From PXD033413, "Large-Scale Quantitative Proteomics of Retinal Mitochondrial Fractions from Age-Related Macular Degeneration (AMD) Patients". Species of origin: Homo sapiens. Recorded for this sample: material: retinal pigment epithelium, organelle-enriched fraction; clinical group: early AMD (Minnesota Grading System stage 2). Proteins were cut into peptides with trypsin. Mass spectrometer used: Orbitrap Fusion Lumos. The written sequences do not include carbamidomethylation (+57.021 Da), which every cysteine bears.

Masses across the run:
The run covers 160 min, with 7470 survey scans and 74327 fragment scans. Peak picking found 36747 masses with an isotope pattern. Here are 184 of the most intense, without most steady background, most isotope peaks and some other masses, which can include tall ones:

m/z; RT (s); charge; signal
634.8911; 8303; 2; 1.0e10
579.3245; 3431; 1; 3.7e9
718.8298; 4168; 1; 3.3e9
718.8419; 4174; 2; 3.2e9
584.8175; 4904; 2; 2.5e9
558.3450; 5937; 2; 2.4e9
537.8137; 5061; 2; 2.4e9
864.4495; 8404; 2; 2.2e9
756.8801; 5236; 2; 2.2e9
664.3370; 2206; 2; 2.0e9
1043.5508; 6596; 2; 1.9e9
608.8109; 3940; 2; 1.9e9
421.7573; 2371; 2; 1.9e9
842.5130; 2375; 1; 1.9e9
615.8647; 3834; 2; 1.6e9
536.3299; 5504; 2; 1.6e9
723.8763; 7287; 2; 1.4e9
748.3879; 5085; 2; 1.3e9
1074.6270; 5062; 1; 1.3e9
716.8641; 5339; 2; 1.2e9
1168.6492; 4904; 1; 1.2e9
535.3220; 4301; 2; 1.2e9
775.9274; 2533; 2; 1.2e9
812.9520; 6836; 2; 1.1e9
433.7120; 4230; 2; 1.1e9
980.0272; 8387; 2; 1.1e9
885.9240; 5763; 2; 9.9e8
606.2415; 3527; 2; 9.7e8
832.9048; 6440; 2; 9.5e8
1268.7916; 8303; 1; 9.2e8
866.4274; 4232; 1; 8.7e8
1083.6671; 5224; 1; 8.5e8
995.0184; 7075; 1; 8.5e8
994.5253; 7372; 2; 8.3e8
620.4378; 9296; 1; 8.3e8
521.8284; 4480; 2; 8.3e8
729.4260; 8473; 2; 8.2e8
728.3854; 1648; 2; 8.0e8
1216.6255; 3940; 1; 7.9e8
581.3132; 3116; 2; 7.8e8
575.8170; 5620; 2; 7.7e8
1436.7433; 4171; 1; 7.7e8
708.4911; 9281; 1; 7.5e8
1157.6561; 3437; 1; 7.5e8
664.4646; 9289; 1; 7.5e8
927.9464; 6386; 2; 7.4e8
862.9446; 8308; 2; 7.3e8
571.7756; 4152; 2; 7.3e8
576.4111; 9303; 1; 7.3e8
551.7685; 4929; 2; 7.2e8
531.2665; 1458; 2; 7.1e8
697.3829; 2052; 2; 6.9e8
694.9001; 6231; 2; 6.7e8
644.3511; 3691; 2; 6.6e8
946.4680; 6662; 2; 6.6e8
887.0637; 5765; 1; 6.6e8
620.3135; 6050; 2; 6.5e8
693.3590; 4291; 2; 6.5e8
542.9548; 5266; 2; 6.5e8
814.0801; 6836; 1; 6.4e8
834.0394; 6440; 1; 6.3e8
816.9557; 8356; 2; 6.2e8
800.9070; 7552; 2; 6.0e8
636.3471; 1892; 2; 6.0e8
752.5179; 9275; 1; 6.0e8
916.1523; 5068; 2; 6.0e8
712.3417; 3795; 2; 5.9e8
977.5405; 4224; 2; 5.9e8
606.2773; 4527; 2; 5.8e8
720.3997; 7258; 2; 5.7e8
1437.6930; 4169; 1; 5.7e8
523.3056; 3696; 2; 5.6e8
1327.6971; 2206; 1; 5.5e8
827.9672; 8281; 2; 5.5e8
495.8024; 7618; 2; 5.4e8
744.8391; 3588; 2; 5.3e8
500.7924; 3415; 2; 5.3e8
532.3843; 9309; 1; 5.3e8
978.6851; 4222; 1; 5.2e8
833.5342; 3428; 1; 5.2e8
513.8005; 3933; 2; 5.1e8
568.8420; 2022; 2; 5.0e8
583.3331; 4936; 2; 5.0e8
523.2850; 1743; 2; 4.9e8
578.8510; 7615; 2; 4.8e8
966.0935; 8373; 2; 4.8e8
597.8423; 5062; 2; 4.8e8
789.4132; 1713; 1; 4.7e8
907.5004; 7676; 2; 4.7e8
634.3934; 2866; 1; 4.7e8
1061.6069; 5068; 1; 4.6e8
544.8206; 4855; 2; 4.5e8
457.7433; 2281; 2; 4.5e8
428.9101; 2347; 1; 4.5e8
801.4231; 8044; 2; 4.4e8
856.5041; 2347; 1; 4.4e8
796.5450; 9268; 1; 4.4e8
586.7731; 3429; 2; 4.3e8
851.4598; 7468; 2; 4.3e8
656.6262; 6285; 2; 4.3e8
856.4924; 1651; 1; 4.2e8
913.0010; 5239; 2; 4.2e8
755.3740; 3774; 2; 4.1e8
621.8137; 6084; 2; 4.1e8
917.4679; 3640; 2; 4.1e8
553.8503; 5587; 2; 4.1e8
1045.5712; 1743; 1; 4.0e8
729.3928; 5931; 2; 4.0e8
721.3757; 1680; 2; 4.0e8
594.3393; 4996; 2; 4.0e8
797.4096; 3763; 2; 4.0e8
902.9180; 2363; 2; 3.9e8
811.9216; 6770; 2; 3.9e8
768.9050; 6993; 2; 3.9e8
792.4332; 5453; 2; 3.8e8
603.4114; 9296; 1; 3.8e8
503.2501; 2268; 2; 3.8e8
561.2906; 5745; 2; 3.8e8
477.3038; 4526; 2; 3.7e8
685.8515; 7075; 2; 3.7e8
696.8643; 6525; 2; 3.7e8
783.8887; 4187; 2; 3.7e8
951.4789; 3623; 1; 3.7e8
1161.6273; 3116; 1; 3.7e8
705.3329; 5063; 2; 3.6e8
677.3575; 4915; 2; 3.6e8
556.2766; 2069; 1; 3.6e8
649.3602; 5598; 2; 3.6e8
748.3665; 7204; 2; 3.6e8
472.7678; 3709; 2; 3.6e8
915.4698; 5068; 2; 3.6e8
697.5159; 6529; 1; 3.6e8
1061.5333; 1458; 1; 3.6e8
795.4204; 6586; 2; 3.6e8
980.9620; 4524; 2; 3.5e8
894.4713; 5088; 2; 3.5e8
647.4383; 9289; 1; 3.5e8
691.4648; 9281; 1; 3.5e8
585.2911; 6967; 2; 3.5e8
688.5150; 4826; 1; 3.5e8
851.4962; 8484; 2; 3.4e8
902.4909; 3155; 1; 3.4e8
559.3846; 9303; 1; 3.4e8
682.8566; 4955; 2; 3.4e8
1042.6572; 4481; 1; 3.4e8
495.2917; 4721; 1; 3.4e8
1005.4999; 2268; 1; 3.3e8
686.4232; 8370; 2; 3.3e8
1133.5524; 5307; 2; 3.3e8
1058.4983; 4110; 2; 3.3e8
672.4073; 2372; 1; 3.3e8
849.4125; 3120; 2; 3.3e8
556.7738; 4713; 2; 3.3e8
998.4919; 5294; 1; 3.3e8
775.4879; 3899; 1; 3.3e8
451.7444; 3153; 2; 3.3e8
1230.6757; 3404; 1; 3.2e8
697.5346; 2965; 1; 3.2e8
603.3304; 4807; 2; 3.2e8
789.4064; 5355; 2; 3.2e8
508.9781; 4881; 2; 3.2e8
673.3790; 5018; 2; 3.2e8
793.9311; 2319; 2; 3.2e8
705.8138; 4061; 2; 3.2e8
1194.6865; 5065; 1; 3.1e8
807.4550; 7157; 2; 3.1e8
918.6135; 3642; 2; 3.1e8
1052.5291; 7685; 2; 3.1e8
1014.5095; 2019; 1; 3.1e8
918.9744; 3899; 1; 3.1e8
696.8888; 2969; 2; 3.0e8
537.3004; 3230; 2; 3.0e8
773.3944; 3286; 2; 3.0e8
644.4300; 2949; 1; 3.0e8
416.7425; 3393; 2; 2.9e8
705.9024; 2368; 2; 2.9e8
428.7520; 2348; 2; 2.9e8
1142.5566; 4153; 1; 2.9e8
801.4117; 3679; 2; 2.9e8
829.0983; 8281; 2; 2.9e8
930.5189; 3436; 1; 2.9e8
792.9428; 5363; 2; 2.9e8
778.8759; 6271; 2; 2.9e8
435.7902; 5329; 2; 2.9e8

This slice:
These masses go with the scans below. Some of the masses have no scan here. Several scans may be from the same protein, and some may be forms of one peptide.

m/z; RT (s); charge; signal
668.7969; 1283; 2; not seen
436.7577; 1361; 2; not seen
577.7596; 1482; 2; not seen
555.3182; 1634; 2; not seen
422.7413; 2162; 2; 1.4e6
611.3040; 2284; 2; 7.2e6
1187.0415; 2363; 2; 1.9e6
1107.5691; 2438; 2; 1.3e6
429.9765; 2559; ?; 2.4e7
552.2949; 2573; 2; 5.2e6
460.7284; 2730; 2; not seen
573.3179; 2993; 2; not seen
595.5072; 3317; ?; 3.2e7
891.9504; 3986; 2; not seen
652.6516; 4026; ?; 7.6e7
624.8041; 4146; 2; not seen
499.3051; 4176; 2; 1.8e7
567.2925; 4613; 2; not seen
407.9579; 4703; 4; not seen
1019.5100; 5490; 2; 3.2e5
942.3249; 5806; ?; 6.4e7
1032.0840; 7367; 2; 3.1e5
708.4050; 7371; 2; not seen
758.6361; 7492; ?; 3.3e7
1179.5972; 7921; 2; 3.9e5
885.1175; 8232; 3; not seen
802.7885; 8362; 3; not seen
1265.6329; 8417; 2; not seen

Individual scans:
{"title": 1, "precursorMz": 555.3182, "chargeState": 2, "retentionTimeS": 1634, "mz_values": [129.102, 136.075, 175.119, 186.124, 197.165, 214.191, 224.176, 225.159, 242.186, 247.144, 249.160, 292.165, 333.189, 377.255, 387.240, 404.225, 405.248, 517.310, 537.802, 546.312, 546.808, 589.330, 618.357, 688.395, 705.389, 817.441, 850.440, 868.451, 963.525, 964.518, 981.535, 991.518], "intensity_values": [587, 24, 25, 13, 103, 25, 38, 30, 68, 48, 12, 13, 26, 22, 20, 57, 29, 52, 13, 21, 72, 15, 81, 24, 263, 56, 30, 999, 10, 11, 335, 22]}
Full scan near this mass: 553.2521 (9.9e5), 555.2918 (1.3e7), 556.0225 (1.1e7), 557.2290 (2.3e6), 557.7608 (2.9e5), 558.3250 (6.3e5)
Explained peaks: 175.119: y1, 333.189: y3, 404.225: y4, 517.310: y5, 618.357: y6, 705.389: y7, 868.451: y8, 981.535: y9, 242.186: b2, 405.248: b3, 850.440: y8-18, 963.525: y9-18, 964.518: y9-17, 224.176: b2-18, 225.159: b2-17, 387.240: b3-18, 817.441: b8-17, 214.191: a2, 377.255: a3, 546.312: p-18^2, 546.808: p-17^2, 136.075: imm(Y)
Best hit: KIYSTLAGTR (0.99)
Source protein: Electrogenic aspartate/glutamate antiporter SLC25A13, mitochondrial (SLC25A13, Q9UJS0) (or a close relative)

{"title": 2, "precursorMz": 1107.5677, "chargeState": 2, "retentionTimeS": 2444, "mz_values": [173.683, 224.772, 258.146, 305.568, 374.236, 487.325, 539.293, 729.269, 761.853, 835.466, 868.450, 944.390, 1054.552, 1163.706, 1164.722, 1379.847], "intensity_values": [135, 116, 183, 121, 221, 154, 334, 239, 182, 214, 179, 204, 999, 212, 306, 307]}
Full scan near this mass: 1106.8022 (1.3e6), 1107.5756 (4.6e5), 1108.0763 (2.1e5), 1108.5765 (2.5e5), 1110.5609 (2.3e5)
Explained peaks: nothing assigned
Best hit: unassigned

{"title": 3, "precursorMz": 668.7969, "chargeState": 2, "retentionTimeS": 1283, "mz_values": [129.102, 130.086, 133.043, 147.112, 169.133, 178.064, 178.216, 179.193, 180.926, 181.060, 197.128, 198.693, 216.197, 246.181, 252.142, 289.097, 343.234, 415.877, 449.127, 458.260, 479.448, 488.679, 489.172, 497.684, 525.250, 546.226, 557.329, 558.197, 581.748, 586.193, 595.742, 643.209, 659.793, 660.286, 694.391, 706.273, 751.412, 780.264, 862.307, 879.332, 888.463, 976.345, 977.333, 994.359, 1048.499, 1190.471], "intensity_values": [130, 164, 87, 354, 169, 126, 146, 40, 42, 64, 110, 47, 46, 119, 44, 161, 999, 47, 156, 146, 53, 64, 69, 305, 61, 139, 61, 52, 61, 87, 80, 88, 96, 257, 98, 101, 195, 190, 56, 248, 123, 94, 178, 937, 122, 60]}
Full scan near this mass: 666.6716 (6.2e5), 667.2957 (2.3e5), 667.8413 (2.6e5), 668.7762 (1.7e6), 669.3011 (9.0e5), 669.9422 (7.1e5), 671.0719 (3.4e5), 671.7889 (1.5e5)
Explained peaks: 147.112: y1, 246.181: y2, 343.234: y3, 458.260: y4, 557.329: y5, 694.391: y6, 751.412: y7, 888.463: y8, 1048.499: y9, 289.097: b2, 449.127: b3, 586.193: b4, 643.209: b5, 780.264: b6, 879.332: b7, 994.359: b8, 497.684: b8^2, 1190.471: b10, 595.742: b10^2, 129.102: y1-18, 130.086: y1-17, 862.307: b7-17, 976.345: b8-18, 977.333: b8-17, 488.679: b8-18^2, 489.172: b8-17^2, 133.043: a1, 659.793: p-18^2, 660.286: p-17^2, 169.133: internal PV-28, 197.128: internal PV
Best hit: CQCHGHVDPVK (0.99)
Source protein: Multiple epidermal growth factor-like domains protein 9 (MEGF9, Q9H1U4)

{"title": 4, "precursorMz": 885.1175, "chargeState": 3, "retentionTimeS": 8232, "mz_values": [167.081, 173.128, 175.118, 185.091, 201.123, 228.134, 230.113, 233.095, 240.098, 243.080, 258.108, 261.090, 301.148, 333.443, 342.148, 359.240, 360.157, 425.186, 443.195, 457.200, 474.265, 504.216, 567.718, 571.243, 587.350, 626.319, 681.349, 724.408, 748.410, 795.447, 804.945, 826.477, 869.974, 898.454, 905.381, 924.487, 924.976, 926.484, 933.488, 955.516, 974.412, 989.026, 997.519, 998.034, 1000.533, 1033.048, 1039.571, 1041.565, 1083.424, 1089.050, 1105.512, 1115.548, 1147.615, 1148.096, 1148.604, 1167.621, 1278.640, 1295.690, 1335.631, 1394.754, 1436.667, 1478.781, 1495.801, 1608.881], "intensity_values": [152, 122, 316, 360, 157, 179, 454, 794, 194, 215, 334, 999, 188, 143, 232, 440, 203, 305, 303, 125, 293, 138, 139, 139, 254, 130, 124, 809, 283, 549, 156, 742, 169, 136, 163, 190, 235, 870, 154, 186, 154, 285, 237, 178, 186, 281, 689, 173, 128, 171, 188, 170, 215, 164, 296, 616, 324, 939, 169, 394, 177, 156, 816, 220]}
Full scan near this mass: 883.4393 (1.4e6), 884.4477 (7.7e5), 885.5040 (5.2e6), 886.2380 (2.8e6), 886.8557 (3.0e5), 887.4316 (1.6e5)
Explained peaks: 175.118: y1, 359.240: y3, 474.265: y4, 587.350: y5, 724.408: y6, 795.447: y7, 926.484: y8, 1039.571: y9, 1167.621: y10, 1295.690: y11, 1394.754: y12, 1495.801: y13, 748.410: y13^2, 1608.881: y14, 804.945: y14^2, 933.488: y16^2, 997.519: y17^2, 1033.048: y18^2, 261.090: b2, 360.157: b3, 1478.781: y13-17, 924.487: y16-18^2, 924.976: y16-17^2, 243.080: b2-18, 342.148: b3-18, 443.195: b4-18, 233.095: a2, 173.128: internal VT-28, 201.123: internal VT, 228.134: internal VQ, 230.113: internal TQ, 240.098: internal QE-18, 258.108: internal QE, 301.148: internal TQA, 457.200: internal AQQE
Best hit: EMVTQAQQEITVQQLMAHLDAIR (0.99)
Source protein: Coiled-coil domain-containing protein 90B, mitochondrial (CCDC90B, Q9GZT6)
Another precursor seems to contribute: HGGEDYVFSLLTGYCEPPTGVSLR (3+, m/z 885.42): 826.477: y8, 905.381: b8, 955.516: y9, 1115.548: y10, 1335.631: y12

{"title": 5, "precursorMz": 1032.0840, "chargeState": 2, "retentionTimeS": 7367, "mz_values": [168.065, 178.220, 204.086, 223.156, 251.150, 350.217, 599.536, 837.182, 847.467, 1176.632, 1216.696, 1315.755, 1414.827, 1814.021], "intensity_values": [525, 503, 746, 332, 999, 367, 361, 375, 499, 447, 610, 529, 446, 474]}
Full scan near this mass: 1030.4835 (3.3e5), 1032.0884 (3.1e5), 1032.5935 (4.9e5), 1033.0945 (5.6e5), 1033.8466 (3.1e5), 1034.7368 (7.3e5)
Explained peaks: 1216.696: y11, 1315.755: y12, 1414.827: y13, 251.150: b2, 350.217: b3, 847.467: b8, 1176.632: b11, 223.156: a2
Best hit: IHVGNQVVSELGPIVQFVK (0.90)
Source protein: Metaxin-2 (MTX2, O75431)

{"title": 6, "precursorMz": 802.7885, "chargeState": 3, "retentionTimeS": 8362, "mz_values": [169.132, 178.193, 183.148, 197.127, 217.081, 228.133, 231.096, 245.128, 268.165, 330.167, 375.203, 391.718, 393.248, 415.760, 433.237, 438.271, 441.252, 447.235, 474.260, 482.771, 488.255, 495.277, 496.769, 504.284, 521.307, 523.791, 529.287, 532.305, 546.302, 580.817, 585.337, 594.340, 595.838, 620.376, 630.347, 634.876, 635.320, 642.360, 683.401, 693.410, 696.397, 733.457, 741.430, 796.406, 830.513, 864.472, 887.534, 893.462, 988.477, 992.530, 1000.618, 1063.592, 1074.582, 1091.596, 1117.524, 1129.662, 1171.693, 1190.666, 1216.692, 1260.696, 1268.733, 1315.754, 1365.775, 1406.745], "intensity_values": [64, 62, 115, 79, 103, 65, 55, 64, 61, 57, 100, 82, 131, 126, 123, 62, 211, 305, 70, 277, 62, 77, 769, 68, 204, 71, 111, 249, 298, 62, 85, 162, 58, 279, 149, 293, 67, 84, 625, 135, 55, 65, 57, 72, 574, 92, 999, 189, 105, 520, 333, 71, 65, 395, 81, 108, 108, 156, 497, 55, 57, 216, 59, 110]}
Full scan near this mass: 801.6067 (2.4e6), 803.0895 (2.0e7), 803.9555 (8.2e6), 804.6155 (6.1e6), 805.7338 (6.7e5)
Relative to scan 5, the neutral mass is about 343.19 Da heavier. Recurring here: that scan's y11 and y12. Moved by the same mass: that scan's b2 to 594.340 (b5 here), b3 to 693.410 (b6 here), b8 to 1190.666 (b11 here).
Explained peaks: 393.248: y3, 521.307: y4, 620.376: y5, 733.457: y6, 830.513: y7, 415.760: y7^2, 887.534: y8, 1000.618: y9, 1129.662: y10, 1216.692: y11, 1315.754: y12, 197.127: b2, 594.340: b5, 693.410: b6, 864.472: b8, 992.530: b9, 496.769: b9^2, 1091.596: b10, 546.302: b10^2, 1190.666: b11, 595.838: b11^2, 1406.745: b13, 504.284: y4-17, 488.255: b9-17^2, 630.347: b12-18^2, 169.132: a2, 217.081: internal SE, 228.133: internal QV, 245.128: internal PF, 268.165: internal LGP, 330.167: internal SEL, 375.203: internal VQF, 438.271: internal PIVQ, 585.337: internal PIVQF
Best hit: VPFIHVGNQVVSELGPIVQFVK (0.99)
Source protein: Metaxin-2 (MTX2, O75431)

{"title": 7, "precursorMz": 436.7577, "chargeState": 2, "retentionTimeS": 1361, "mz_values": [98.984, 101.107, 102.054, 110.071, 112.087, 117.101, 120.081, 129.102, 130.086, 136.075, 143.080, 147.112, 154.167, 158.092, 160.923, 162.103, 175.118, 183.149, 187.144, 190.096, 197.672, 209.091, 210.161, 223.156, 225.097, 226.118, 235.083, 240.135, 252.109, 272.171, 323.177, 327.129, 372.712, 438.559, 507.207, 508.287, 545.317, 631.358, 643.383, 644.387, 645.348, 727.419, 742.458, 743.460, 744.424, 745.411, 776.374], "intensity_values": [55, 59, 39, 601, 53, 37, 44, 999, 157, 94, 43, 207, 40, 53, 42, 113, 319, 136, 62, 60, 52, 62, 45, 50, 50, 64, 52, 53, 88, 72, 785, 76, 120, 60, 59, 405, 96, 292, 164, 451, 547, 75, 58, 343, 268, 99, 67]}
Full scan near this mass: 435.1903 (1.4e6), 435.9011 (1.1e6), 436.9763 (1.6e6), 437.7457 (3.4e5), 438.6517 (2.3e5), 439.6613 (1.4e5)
Explained peaks: 175.118: y1, 508.287: y4, 645.348: y5, 323.177: y5^2, 744.424: y6, 372.712: y6^2, 158.092: y1-17, 210.161: b2-18, 101.107: a1, 110.071: imm(H), 112.087: imm(R-17), 136.075: imm(Y)
Best hit: KVHGLYR (0.95)
Source protein: Secretory carrier-associated membrane protein 1 (SCAMP1, O15126)

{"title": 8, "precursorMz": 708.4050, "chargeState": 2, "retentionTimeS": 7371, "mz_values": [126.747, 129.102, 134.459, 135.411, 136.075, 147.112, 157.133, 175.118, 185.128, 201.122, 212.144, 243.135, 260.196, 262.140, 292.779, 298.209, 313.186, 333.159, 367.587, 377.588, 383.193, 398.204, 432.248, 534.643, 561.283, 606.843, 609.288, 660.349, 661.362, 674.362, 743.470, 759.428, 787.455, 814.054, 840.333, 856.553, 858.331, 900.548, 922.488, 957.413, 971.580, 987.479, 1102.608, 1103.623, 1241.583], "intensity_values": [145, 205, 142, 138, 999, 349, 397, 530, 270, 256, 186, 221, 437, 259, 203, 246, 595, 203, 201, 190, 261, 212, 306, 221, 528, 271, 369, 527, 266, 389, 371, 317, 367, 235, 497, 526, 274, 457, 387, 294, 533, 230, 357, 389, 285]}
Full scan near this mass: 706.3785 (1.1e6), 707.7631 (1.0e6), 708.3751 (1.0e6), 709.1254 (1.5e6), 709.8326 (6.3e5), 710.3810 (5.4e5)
Explained peaks: nothing assigned
Best hit: no reliable match

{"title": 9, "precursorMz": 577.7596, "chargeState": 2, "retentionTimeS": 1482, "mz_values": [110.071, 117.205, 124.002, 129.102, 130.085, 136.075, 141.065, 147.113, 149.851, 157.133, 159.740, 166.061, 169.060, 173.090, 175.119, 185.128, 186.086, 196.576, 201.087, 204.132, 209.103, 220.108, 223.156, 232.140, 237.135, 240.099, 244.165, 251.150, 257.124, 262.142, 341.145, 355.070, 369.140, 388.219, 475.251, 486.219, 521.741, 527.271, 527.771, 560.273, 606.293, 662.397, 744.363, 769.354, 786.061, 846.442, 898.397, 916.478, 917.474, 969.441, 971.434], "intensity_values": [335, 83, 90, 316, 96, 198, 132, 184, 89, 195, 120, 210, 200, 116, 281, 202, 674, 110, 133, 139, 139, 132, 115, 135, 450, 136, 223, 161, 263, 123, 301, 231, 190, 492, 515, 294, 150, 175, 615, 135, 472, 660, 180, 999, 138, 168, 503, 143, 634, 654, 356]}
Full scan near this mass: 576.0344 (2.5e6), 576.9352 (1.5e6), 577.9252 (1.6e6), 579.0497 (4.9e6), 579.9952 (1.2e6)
Explained peaks: 147.113: y1, 204.132: y2, 388.219: y4, 475.251: y5, 606.293: y6, 769.354: y7, 898.397: y8, 969.441: y9, 186.086: b2, 257.124: b3, 129.102: y1-18, 130.085: y1-17, 169.060: b2-17, 240.099: b3-17, 369.140: b4-17, 173.090: internal AE-28, 201.087: internal AE, 136.075: imm(Y)
Best hit: ANAEYMSPSGK (0.99)
Source protein: Metaxin-2 (MTX2, O75431)

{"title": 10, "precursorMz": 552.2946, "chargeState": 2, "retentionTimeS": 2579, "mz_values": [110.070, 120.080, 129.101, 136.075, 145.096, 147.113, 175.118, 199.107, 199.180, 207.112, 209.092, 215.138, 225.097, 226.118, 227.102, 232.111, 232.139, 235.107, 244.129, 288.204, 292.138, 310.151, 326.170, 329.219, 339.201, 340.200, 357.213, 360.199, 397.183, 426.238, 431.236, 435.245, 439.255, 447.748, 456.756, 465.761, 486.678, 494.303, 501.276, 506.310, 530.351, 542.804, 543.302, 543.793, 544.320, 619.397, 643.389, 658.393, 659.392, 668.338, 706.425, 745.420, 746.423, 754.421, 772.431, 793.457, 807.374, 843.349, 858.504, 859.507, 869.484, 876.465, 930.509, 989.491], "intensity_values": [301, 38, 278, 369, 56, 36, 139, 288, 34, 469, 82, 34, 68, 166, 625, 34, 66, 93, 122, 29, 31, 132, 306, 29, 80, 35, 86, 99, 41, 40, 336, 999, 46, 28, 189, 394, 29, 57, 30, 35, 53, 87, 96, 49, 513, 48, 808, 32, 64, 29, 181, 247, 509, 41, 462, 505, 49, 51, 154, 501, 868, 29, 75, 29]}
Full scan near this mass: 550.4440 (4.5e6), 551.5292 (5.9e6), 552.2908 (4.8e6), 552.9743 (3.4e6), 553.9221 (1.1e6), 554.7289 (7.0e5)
Explained peaks: 175.118: y1, 232.139: y2, 360.199: y3, 431.236: y4, 544.320: y5, 643.389: y6, 772.431: y7, 869.484: y8, 435.245: y8^2, 235.107: b2, 754.421: y7-18, 426.238: y8-18^2, 207.112: a2, 199.107: internal PE-28, 209.092: internal PE-18, 227.102: internal PE, 326.170: internal PEV, 439.255: internal PEVL, 136.075: imm(Y)
Best hit: AYPEVLAQGR (0.99)
Source protein: GH3 domain-containing protein (GHDC, Q8N2G8)

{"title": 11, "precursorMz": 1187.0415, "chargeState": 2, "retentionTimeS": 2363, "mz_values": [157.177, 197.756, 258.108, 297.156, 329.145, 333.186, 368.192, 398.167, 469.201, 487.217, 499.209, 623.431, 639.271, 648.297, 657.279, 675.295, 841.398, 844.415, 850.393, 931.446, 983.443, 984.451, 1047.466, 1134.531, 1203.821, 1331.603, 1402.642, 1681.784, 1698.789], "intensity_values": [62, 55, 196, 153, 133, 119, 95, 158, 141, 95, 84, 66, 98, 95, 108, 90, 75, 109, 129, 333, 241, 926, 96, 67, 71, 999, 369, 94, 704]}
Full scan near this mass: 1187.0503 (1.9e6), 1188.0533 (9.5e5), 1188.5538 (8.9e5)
Explained peaks: 333.186: y3, 648.297: y6, 844.415: y8, 931.446: y9, 1331.603: y13, 1402.642: y14, 1698.789: y17, 258.108: b3, 329.145: b4, 487.217: b6, 675.295: b8, 398.167: b5-18, 469.201: b6-18, 657.279: b8-18, 297.156: internal PAQ, 368.192: internal PAQA
Best hit: DAAASASTPAQAPTSDSPVAEDASR (0.90)
Source protein: FAD-linked sulfhydryl oxidase ALR (GFER, P55789)

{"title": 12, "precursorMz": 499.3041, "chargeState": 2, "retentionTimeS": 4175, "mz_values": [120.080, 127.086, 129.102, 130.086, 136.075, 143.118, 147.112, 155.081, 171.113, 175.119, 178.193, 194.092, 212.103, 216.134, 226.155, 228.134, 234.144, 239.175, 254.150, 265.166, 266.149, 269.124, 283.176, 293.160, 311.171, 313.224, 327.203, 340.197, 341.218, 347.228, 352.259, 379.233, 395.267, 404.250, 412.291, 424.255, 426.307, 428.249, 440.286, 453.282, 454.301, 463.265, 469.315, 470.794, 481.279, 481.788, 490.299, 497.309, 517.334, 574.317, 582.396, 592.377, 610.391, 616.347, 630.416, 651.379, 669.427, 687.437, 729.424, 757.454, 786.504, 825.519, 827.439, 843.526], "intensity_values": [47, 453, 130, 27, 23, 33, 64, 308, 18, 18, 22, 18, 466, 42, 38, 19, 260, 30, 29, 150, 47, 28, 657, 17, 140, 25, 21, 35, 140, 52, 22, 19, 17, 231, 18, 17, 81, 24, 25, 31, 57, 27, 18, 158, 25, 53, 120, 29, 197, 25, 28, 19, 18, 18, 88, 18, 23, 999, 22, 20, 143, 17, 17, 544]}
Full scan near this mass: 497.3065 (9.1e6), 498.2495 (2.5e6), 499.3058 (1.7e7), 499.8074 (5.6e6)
Explained peaks: 147.112: y1, 234.144: y2, 347.228: y3, 404.250: y4, 517.334: y5, 630.416: y6, 687.437: y7, 786.504: y8, 843.526: y9, 470.794: y10^2, 155.081: b2, 212.103: b3, 311.171: b4, 481.279: b6, 651.379: b8, 129.102: y1-18, 130.086: y1-17, 216.134: y2-18, 669.427: y7-18, 825.519: y9-18, 194.092: b3-18, 293.160: b4-18, 463.265: b6-18, 127.086: a2, 283.176: a4, 453.282: a6, 490.299: p-18^2, 143.118: internal GL-28, 171.113: internal GL, 254.150: internal PGV, 327.203: internal GVGL, 341.218: internal GLLG, 424.255: internal PGVGL
Best hit: GPGVGLLGISK (0.99)
Source protein: Acyl-coenzyme A thioesterase 1 (ACOT1, Q86TX2) (or a close relative)

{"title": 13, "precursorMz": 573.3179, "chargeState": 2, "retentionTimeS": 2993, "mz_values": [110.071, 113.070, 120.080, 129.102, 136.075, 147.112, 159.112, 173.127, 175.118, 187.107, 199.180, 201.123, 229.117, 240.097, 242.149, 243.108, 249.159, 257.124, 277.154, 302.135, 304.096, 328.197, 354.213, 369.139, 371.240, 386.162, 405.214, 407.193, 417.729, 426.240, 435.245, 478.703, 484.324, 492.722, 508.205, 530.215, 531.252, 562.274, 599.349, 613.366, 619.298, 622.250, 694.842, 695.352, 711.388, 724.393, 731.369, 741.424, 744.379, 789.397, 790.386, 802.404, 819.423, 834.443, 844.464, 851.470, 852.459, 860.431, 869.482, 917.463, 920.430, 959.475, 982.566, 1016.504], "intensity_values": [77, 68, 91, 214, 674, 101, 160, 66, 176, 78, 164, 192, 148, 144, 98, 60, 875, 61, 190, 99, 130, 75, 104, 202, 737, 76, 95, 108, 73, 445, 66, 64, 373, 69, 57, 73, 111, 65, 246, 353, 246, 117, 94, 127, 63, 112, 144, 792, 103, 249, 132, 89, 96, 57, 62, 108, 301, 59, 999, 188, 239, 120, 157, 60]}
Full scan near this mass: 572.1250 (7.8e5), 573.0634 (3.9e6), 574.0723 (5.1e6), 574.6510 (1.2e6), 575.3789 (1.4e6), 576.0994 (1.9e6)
Explained peaks: 175.118: y1, 371.240: y3, 484.324: y4, 613.366: y5, 741.424: y6, 869.482: y7, 435.245: y7^2, 982.566: y8, 277.154: b2, 405.214: b3, 354.213: y3-17, 724.393: y6-17, 851.470: y7-18, 852.459: y7-17, 426.240: y7-18^2, 249.159: a2, 242.149: internal LQ, 257.124: internal QQ, 136.075: imm(Y)
Best hit: YLQQELPVR (0.99)
Source protein: Branched-chain alpha-ketoacid dehydrogenase kinase (BCKDK, O14874)

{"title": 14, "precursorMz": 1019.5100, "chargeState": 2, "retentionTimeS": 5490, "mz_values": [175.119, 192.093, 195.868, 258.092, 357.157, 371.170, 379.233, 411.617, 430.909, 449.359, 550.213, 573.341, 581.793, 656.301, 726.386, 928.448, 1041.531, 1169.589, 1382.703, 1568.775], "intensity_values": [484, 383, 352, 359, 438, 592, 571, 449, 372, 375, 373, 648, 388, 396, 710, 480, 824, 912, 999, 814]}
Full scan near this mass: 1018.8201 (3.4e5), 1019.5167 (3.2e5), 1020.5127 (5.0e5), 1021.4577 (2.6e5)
Explained peaks: 175.119: y1, 726.386: y6, 928.448: y8, 1041.531: y9, 1169.589: y10, 1382.703: y12, 1568.775: y13, 371.170: b3, 258.092: internal PC, 357.157: internal PCV
Best hit: LPCVWNVQLSDHTLAER (0.99)
Source protein: Xylosyl- and glucuronyltransferase LARGE2 (LARGE2, Q8N3Y3)

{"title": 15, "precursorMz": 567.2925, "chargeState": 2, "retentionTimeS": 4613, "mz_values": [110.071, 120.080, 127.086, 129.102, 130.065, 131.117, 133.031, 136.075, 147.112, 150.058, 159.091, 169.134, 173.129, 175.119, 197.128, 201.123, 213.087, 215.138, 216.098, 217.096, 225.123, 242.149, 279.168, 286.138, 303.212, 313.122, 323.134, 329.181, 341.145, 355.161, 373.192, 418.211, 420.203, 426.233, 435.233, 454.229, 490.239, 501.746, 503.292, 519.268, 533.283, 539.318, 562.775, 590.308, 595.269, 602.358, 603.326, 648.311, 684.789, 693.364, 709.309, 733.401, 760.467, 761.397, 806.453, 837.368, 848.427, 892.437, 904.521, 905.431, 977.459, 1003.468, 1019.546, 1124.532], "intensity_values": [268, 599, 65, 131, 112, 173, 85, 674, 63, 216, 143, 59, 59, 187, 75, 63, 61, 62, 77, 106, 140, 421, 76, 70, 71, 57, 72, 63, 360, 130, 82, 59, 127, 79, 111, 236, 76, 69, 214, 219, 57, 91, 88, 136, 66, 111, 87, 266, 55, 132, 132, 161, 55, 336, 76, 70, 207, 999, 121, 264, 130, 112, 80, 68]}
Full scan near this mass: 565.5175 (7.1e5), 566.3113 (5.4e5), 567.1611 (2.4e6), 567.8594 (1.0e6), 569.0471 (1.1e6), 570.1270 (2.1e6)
Explained peaks: 175.119: y1, 519.268: y4, 648.311: y5, 761.397: y6, 892.437: y7, 242.149: b2, 373.192: b3, 1003.468: y8-17, 501.746: y8-18^2, 225.123: b2-17
Best hit: LQMLEALCR (0.99)
Source protein: Xylosyl- and glucuronyltransferase LARGE2 (LARGE2, Q8N3Y3)

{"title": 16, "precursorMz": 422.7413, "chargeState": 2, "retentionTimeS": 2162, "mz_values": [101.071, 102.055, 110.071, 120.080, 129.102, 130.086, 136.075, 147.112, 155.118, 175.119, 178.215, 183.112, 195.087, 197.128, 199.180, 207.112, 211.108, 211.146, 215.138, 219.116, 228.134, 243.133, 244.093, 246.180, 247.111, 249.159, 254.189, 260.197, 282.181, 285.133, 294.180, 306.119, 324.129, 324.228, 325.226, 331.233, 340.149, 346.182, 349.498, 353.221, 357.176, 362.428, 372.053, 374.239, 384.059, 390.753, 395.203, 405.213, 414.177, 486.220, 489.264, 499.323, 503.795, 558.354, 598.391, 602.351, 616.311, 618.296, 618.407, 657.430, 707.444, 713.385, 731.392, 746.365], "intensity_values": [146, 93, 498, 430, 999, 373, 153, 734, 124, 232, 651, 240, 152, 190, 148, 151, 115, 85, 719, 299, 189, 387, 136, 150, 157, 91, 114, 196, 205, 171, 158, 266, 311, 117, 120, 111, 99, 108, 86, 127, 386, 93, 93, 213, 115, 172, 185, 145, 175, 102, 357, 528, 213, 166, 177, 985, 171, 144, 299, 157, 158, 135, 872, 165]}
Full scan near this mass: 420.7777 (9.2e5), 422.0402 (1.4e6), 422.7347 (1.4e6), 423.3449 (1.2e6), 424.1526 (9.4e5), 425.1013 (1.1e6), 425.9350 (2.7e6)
Explained peaks: 147.112: y1, 246.180: y2, 374.239: y3, 489.264: y4, 602.351: y5, 731.392: y6, 243.133: b2, 129.102: y1-18, 130.086: y1-17, 713.385: y6-18, 215.138: a2, 357.176: internal LDQ, 486.220: internal ELDQ, 101.071: imm(Q), 102.055: imm(E)
Best hit: IELDQVK (0.99)
Source protein: Coiled-coil domain-containing protein 90B, mitochondrial (CCDC90B, Q9GZT6)

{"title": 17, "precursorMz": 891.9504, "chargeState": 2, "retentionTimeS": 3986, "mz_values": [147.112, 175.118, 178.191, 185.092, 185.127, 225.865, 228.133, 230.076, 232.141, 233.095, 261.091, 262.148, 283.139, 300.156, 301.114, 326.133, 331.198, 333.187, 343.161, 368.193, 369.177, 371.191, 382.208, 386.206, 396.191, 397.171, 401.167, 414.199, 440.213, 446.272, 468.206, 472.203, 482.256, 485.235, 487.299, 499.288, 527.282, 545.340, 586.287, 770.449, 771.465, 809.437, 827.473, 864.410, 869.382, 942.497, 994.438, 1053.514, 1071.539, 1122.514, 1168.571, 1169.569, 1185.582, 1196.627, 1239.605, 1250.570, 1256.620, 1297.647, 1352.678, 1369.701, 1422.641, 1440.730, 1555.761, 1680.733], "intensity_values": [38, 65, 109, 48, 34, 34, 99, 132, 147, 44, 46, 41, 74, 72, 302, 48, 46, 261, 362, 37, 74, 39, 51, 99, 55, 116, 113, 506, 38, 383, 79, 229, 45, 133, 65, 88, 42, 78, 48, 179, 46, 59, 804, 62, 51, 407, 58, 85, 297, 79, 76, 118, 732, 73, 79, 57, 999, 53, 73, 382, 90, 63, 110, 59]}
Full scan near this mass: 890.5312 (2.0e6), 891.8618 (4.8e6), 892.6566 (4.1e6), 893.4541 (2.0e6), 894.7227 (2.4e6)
Explained peaks: 175.118: y1, 232.141: y2, 333.187: y3, 446.272: y4, 545.340: y5, 770.449: y7, 827.473: y8, 942.497: y9, 1071.539: y10, 1185.582: y11, 1256.620: y12, 1369.701: y13, 1440.730: y14, 1555.761: y15, 228.133: b2, 343.161: b3, 414.199: b4, 527.282: b5, 1168.571: y11-17, 1239.605: y12-17, 1352.678: y13-17, 326.133: b3-17, 396.191: b4-18, 397.171: b4-17, 499.288: a5, 185.127: internal AL, 230.076: internal ND, 283.139: internal GPQ, 300.156: internal DAL, 301.114: internal NDA, 371.191: internal DALA, 382.208: internal GPQV
Best hit: INDALANEDGPQVLTGR (0.99)
Source protein: Membrane-associated phosphatidylinositol transfer protein 2 (PITPNM2, Q9BZ72)

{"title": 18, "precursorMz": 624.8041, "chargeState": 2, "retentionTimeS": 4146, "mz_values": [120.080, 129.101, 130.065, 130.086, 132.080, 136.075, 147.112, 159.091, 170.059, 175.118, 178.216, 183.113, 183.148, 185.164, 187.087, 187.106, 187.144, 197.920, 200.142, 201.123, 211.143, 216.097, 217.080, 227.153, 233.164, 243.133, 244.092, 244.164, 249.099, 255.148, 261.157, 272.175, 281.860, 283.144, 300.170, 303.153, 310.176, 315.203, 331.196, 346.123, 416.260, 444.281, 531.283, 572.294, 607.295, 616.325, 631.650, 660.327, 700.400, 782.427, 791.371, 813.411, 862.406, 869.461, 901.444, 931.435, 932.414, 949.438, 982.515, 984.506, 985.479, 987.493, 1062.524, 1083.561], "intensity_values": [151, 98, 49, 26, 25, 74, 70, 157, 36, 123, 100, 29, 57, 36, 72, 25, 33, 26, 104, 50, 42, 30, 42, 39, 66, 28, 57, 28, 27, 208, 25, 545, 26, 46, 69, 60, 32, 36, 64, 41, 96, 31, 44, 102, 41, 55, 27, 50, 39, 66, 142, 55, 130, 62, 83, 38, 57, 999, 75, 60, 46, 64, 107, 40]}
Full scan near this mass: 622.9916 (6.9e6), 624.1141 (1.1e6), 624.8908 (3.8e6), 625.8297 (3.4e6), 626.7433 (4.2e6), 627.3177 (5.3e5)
Explained peaks: 175.118: y1, 416.260: y3, 531.283: y4, 660.327: y5, 791.371: y6, 862.406: y7, 949.438: y8, 1062.524: y9, 300.170: b2, 931.435: y8-18, 932.414: y8-17, 272.175: a2, 183.113: internal IS-18, 201.123: internal IS, 216.097: internal DQ-28, 244.092: internal DQ, 159.091: imm(W)
Best hit: WISAMEDQLR (0.99)
Source protein: Spectrin beta chain, erythrocytic (SPTB, P11277)

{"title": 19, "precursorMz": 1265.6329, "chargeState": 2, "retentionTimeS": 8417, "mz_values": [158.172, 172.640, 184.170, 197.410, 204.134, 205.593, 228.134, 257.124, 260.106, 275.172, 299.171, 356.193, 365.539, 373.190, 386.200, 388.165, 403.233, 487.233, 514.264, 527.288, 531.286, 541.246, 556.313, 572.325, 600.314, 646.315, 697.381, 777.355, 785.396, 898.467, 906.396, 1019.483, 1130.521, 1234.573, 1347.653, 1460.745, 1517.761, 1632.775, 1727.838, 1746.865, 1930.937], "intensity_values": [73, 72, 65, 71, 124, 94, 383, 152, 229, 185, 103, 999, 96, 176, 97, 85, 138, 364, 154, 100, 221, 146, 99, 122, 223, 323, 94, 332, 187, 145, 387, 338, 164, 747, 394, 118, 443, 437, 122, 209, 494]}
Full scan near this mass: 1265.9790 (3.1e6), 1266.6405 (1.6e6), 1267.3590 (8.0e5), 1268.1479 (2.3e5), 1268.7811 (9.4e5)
Explained peaks: 204.134: y2, 275.172: y3, 403.233: y4, 531.286: y5, 646.315: y6, 777.355: y7, 906.396: y8, 1019.483: y9, 1234.573: y11, 1347.653: y12, 1460.745: y13, 1517.761: y14, 1632.775: y15, 1930.937: y18, 228.134: b2, 356.193: b3, 487.233: b4, 600.314: b5, 785.396: b7, 386.200: y4-17, 514.264: y5-17, 1130.521: y10-17, 572.325: a5, 257.124: internal QQ, 260.106: internal QM, 299.171: internal IGQ, 373.190: internal QMI, 388.165: internal QQM
Best hit: VQQMIGQIDGLISQLEMDQQAGK (0.99)
Source protein: Mitochondrial proton/calcium exchanger protein (LETM1, O95202)

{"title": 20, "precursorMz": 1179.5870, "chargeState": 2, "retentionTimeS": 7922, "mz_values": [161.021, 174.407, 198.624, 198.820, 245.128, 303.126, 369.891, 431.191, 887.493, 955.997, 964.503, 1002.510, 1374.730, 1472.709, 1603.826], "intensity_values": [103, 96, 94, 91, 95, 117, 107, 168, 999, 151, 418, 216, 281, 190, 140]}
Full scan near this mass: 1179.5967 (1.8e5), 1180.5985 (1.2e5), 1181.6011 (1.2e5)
Explained peaks: 887.493: y8, 1002.510: y9, 1374.730: y12, 964.503: y17^2, 245.128: b2, 431.191: b4
Best hit: PFADPDLNNPFKDPSVTQVTR (0.90)
Source protein: Secretory carrier-associated membrane protein 1 (SCAMP1, O15126)

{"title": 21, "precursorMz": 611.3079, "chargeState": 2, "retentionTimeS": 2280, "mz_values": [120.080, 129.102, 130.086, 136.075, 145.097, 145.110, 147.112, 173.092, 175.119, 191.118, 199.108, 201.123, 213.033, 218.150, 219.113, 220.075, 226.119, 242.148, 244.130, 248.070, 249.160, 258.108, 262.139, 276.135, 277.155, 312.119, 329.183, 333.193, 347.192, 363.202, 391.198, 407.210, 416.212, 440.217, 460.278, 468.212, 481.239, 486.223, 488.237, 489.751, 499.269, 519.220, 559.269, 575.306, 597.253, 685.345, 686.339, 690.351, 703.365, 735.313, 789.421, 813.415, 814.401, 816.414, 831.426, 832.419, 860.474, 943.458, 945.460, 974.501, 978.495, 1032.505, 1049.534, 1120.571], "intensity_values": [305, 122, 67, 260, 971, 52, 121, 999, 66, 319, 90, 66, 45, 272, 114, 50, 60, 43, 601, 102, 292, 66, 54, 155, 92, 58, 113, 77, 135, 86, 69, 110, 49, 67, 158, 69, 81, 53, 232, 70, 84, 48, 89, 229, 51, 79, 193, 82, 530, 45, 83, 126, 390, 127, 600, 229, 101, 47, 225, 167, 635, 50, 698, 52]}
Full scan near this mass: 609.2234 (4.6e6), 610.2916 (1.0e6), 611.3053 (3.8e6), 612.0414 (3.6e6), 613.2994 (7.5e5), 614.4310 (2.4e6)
Explained peaks: 147.112: y1, 218.150: y2, 347.192: y3, 460.278: y4, 575.306: y5, 703.365: y6, 831.426: y7, 416.212: y7^2, 978.495: y8, 489.751: y8^2, 1049.534: y9, 1120.571: y10, 173.092: b2, 244.130: b3, 391.198: b4, 129.102: y1-18, 130.086: y1-17, 201.123: y2-17, 329.183: y3-18, 685.345: y6-18, 686.339: y6-17, 813.415: y7-18, 814.401: y7-17, 407.210: y7-18^2, 481.239: y8-17^2, 1032.505: y9-17, 226.119: b3-18, 145.097: a2, 363.202: a4, 191.118: internal AF-28, 219.113: internal AF, 276.135: internal FQ, 486.223: internal QDLE, 519.220: internal FQQD, 120.080: imm(F)
Best hit: TAAFQQDLEAK (0.99)
Source protein: Coiled-coil domain-containing protein 127 (CCDC127, Q96BQ5)

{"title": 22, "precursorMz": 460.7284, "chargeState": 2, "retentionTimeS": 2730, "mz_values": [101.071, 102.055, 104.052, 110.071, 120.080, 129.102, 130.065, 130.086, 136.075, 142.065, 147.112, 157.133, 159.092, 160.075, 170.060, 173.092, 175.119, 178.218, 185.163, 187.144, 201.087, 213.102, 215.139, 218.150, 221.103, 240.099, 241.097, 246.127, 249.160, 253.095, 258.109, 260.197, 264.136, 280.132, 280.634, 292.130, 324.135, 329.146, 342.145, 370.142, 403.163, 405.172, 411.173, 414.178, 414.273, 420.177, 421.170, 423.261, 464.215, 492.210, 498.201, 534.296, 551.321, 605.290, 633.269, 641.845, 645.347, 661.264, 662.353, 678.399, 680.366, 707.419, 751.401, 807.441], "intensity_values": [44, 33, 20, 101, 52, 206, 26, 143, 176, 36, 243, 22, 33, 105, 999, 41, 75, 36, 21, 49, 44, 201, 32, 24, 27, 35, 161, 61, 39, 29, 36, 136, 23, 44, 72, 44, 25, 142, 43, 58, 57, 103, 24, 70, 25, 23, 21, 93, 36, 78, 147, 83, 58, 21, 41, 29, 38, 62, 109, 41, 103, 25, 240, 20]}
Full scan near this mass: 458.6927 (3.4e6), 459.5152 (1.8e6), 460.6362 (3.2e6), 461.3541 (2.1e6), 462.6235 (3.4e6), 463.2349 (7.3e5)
Explained peaks: nothing assigned
Best hit: unknown

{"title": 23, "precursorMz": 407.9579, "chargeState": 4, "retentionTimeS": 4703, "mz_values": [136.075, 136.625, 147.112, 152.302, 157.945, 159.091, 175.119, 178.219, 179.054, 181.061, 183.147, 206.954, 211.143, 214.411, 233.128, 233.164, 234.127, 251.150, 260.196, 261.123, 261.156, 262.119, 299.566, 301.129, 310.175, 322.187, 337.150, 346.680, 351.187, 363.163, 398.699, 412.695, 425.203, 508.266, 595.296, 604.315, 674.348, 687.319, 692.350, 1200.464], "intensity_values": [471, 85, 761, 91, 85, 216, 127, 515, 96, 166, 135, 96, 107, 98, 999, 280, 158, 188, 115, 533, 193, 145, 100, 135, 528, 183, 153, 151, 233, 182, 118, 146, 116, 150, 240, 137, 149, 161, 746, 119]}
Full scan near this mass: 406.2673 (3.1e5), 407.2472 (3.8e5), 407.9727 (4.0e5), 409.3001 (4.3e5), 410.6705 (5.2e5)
Explained peaks: 175.119: y1, 322.187: y2, 508.266: y3, 595.296: y4, 692.350: y5, 346.680: y5^2, 687.319: b6, 412.695: b7^2, 136.075: imm(Y), 159.091: imm(W)
Best hit: VYHVGMHIPSWFR (0.99)
Source protein: Membrane-associated phosphatidylinositol transfer protein 2 (PITPNM2, Q9BZ72)

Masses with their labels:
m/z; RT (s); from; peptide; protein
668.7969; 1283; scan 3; CQCHGHVDPVK; MEGF9
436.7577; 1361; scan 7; KVHGLYR; SCAMP1
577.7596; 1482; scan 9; ANAEYMSPSGK; MTX2
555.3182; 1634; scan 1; KIYSTLAGTR; SLC25A13 (or a close relative)
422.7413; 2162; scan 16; IELDQVK; CCDC90B
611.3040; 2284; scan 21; TAAFQQDLEAK; CCDC127
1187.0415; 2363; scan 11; DAAASASTPAQAPTSDSPVAEDASR; GFER
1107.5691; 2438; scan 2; unassigned; -
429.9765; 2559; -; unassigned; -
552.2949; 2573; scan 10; AYPEVLAQGR; GHDC
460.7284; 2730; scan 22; unassigned; -
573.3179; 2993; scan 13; YLQQELPVR; BCKDK
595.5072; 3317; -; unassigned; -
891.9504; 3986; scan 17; INDALANEDGPQVLTGR; PITPNM2
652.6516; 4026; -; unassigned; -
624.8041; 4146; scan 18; WISAMEDQLR; SPTB
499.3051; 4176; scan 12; GPGVGLLGISK; ACOT1 (or a close relative)
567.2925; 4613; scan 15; LQMLEALCR; LARGE2
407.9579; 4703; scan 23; VYHVGMHIPSWFR; PITPNM2
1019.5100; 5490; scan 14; LPCVWNVQLSDHTLAER; LARGE2
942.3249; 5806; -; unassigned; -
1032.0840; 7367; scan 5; IHVGNQVVSELGPIVQFVK; MTX2
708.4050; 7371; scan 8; unassigned; -
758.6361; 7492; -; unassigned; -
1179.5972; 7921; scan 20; PFADPDLNNPFKDPSVTQVTR; SCAMP1
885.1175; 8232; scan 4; EMVTQAQQEITVQQLMAHLDAIR; CCDC90B
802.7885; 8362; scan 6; VPFIHVGNQVVSELGPIVQFVK; MTX2
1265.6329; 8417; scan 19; VQQMIGQIDGLISQLEMDQQAGK; LETM1

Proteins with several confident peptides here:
- Scans 4 and 16: 2 peptides of Coiled-coil domain-containing protein 90B, mitochondrial (CCDC90B, Q9GZT6). These scans cover residues 101-123 and 146-152 of its 254 residues.
- Scans 5, 6 and 9: 3 peptides of Metaxin-2 (MTX2, O75431). These scans cover residues 61-93 of its 263 residues.
- Scans 7 and 20: 2 peptides of Secretory carrier-associated membrane protein 1 (SCAMP1, O15126). These scans cover residues 8-28 and 284-290 of its 338 residues.
- Scans 14 and 15: 2 peptides of Xylosyl- and glucuronyltransferase LARGE2 (LARGE2, Q8N3Y3). These scans cover residues 311-327 and 443-451 of its 721 residues.
- Scans 17 and 23: 2 peptides of Membrane-associated phosphatidylinositol transfer protein 2 (PITPNM2, Q9BZ72). These scans cover residues 62-74 and 1007-1023 of its 1349 residues.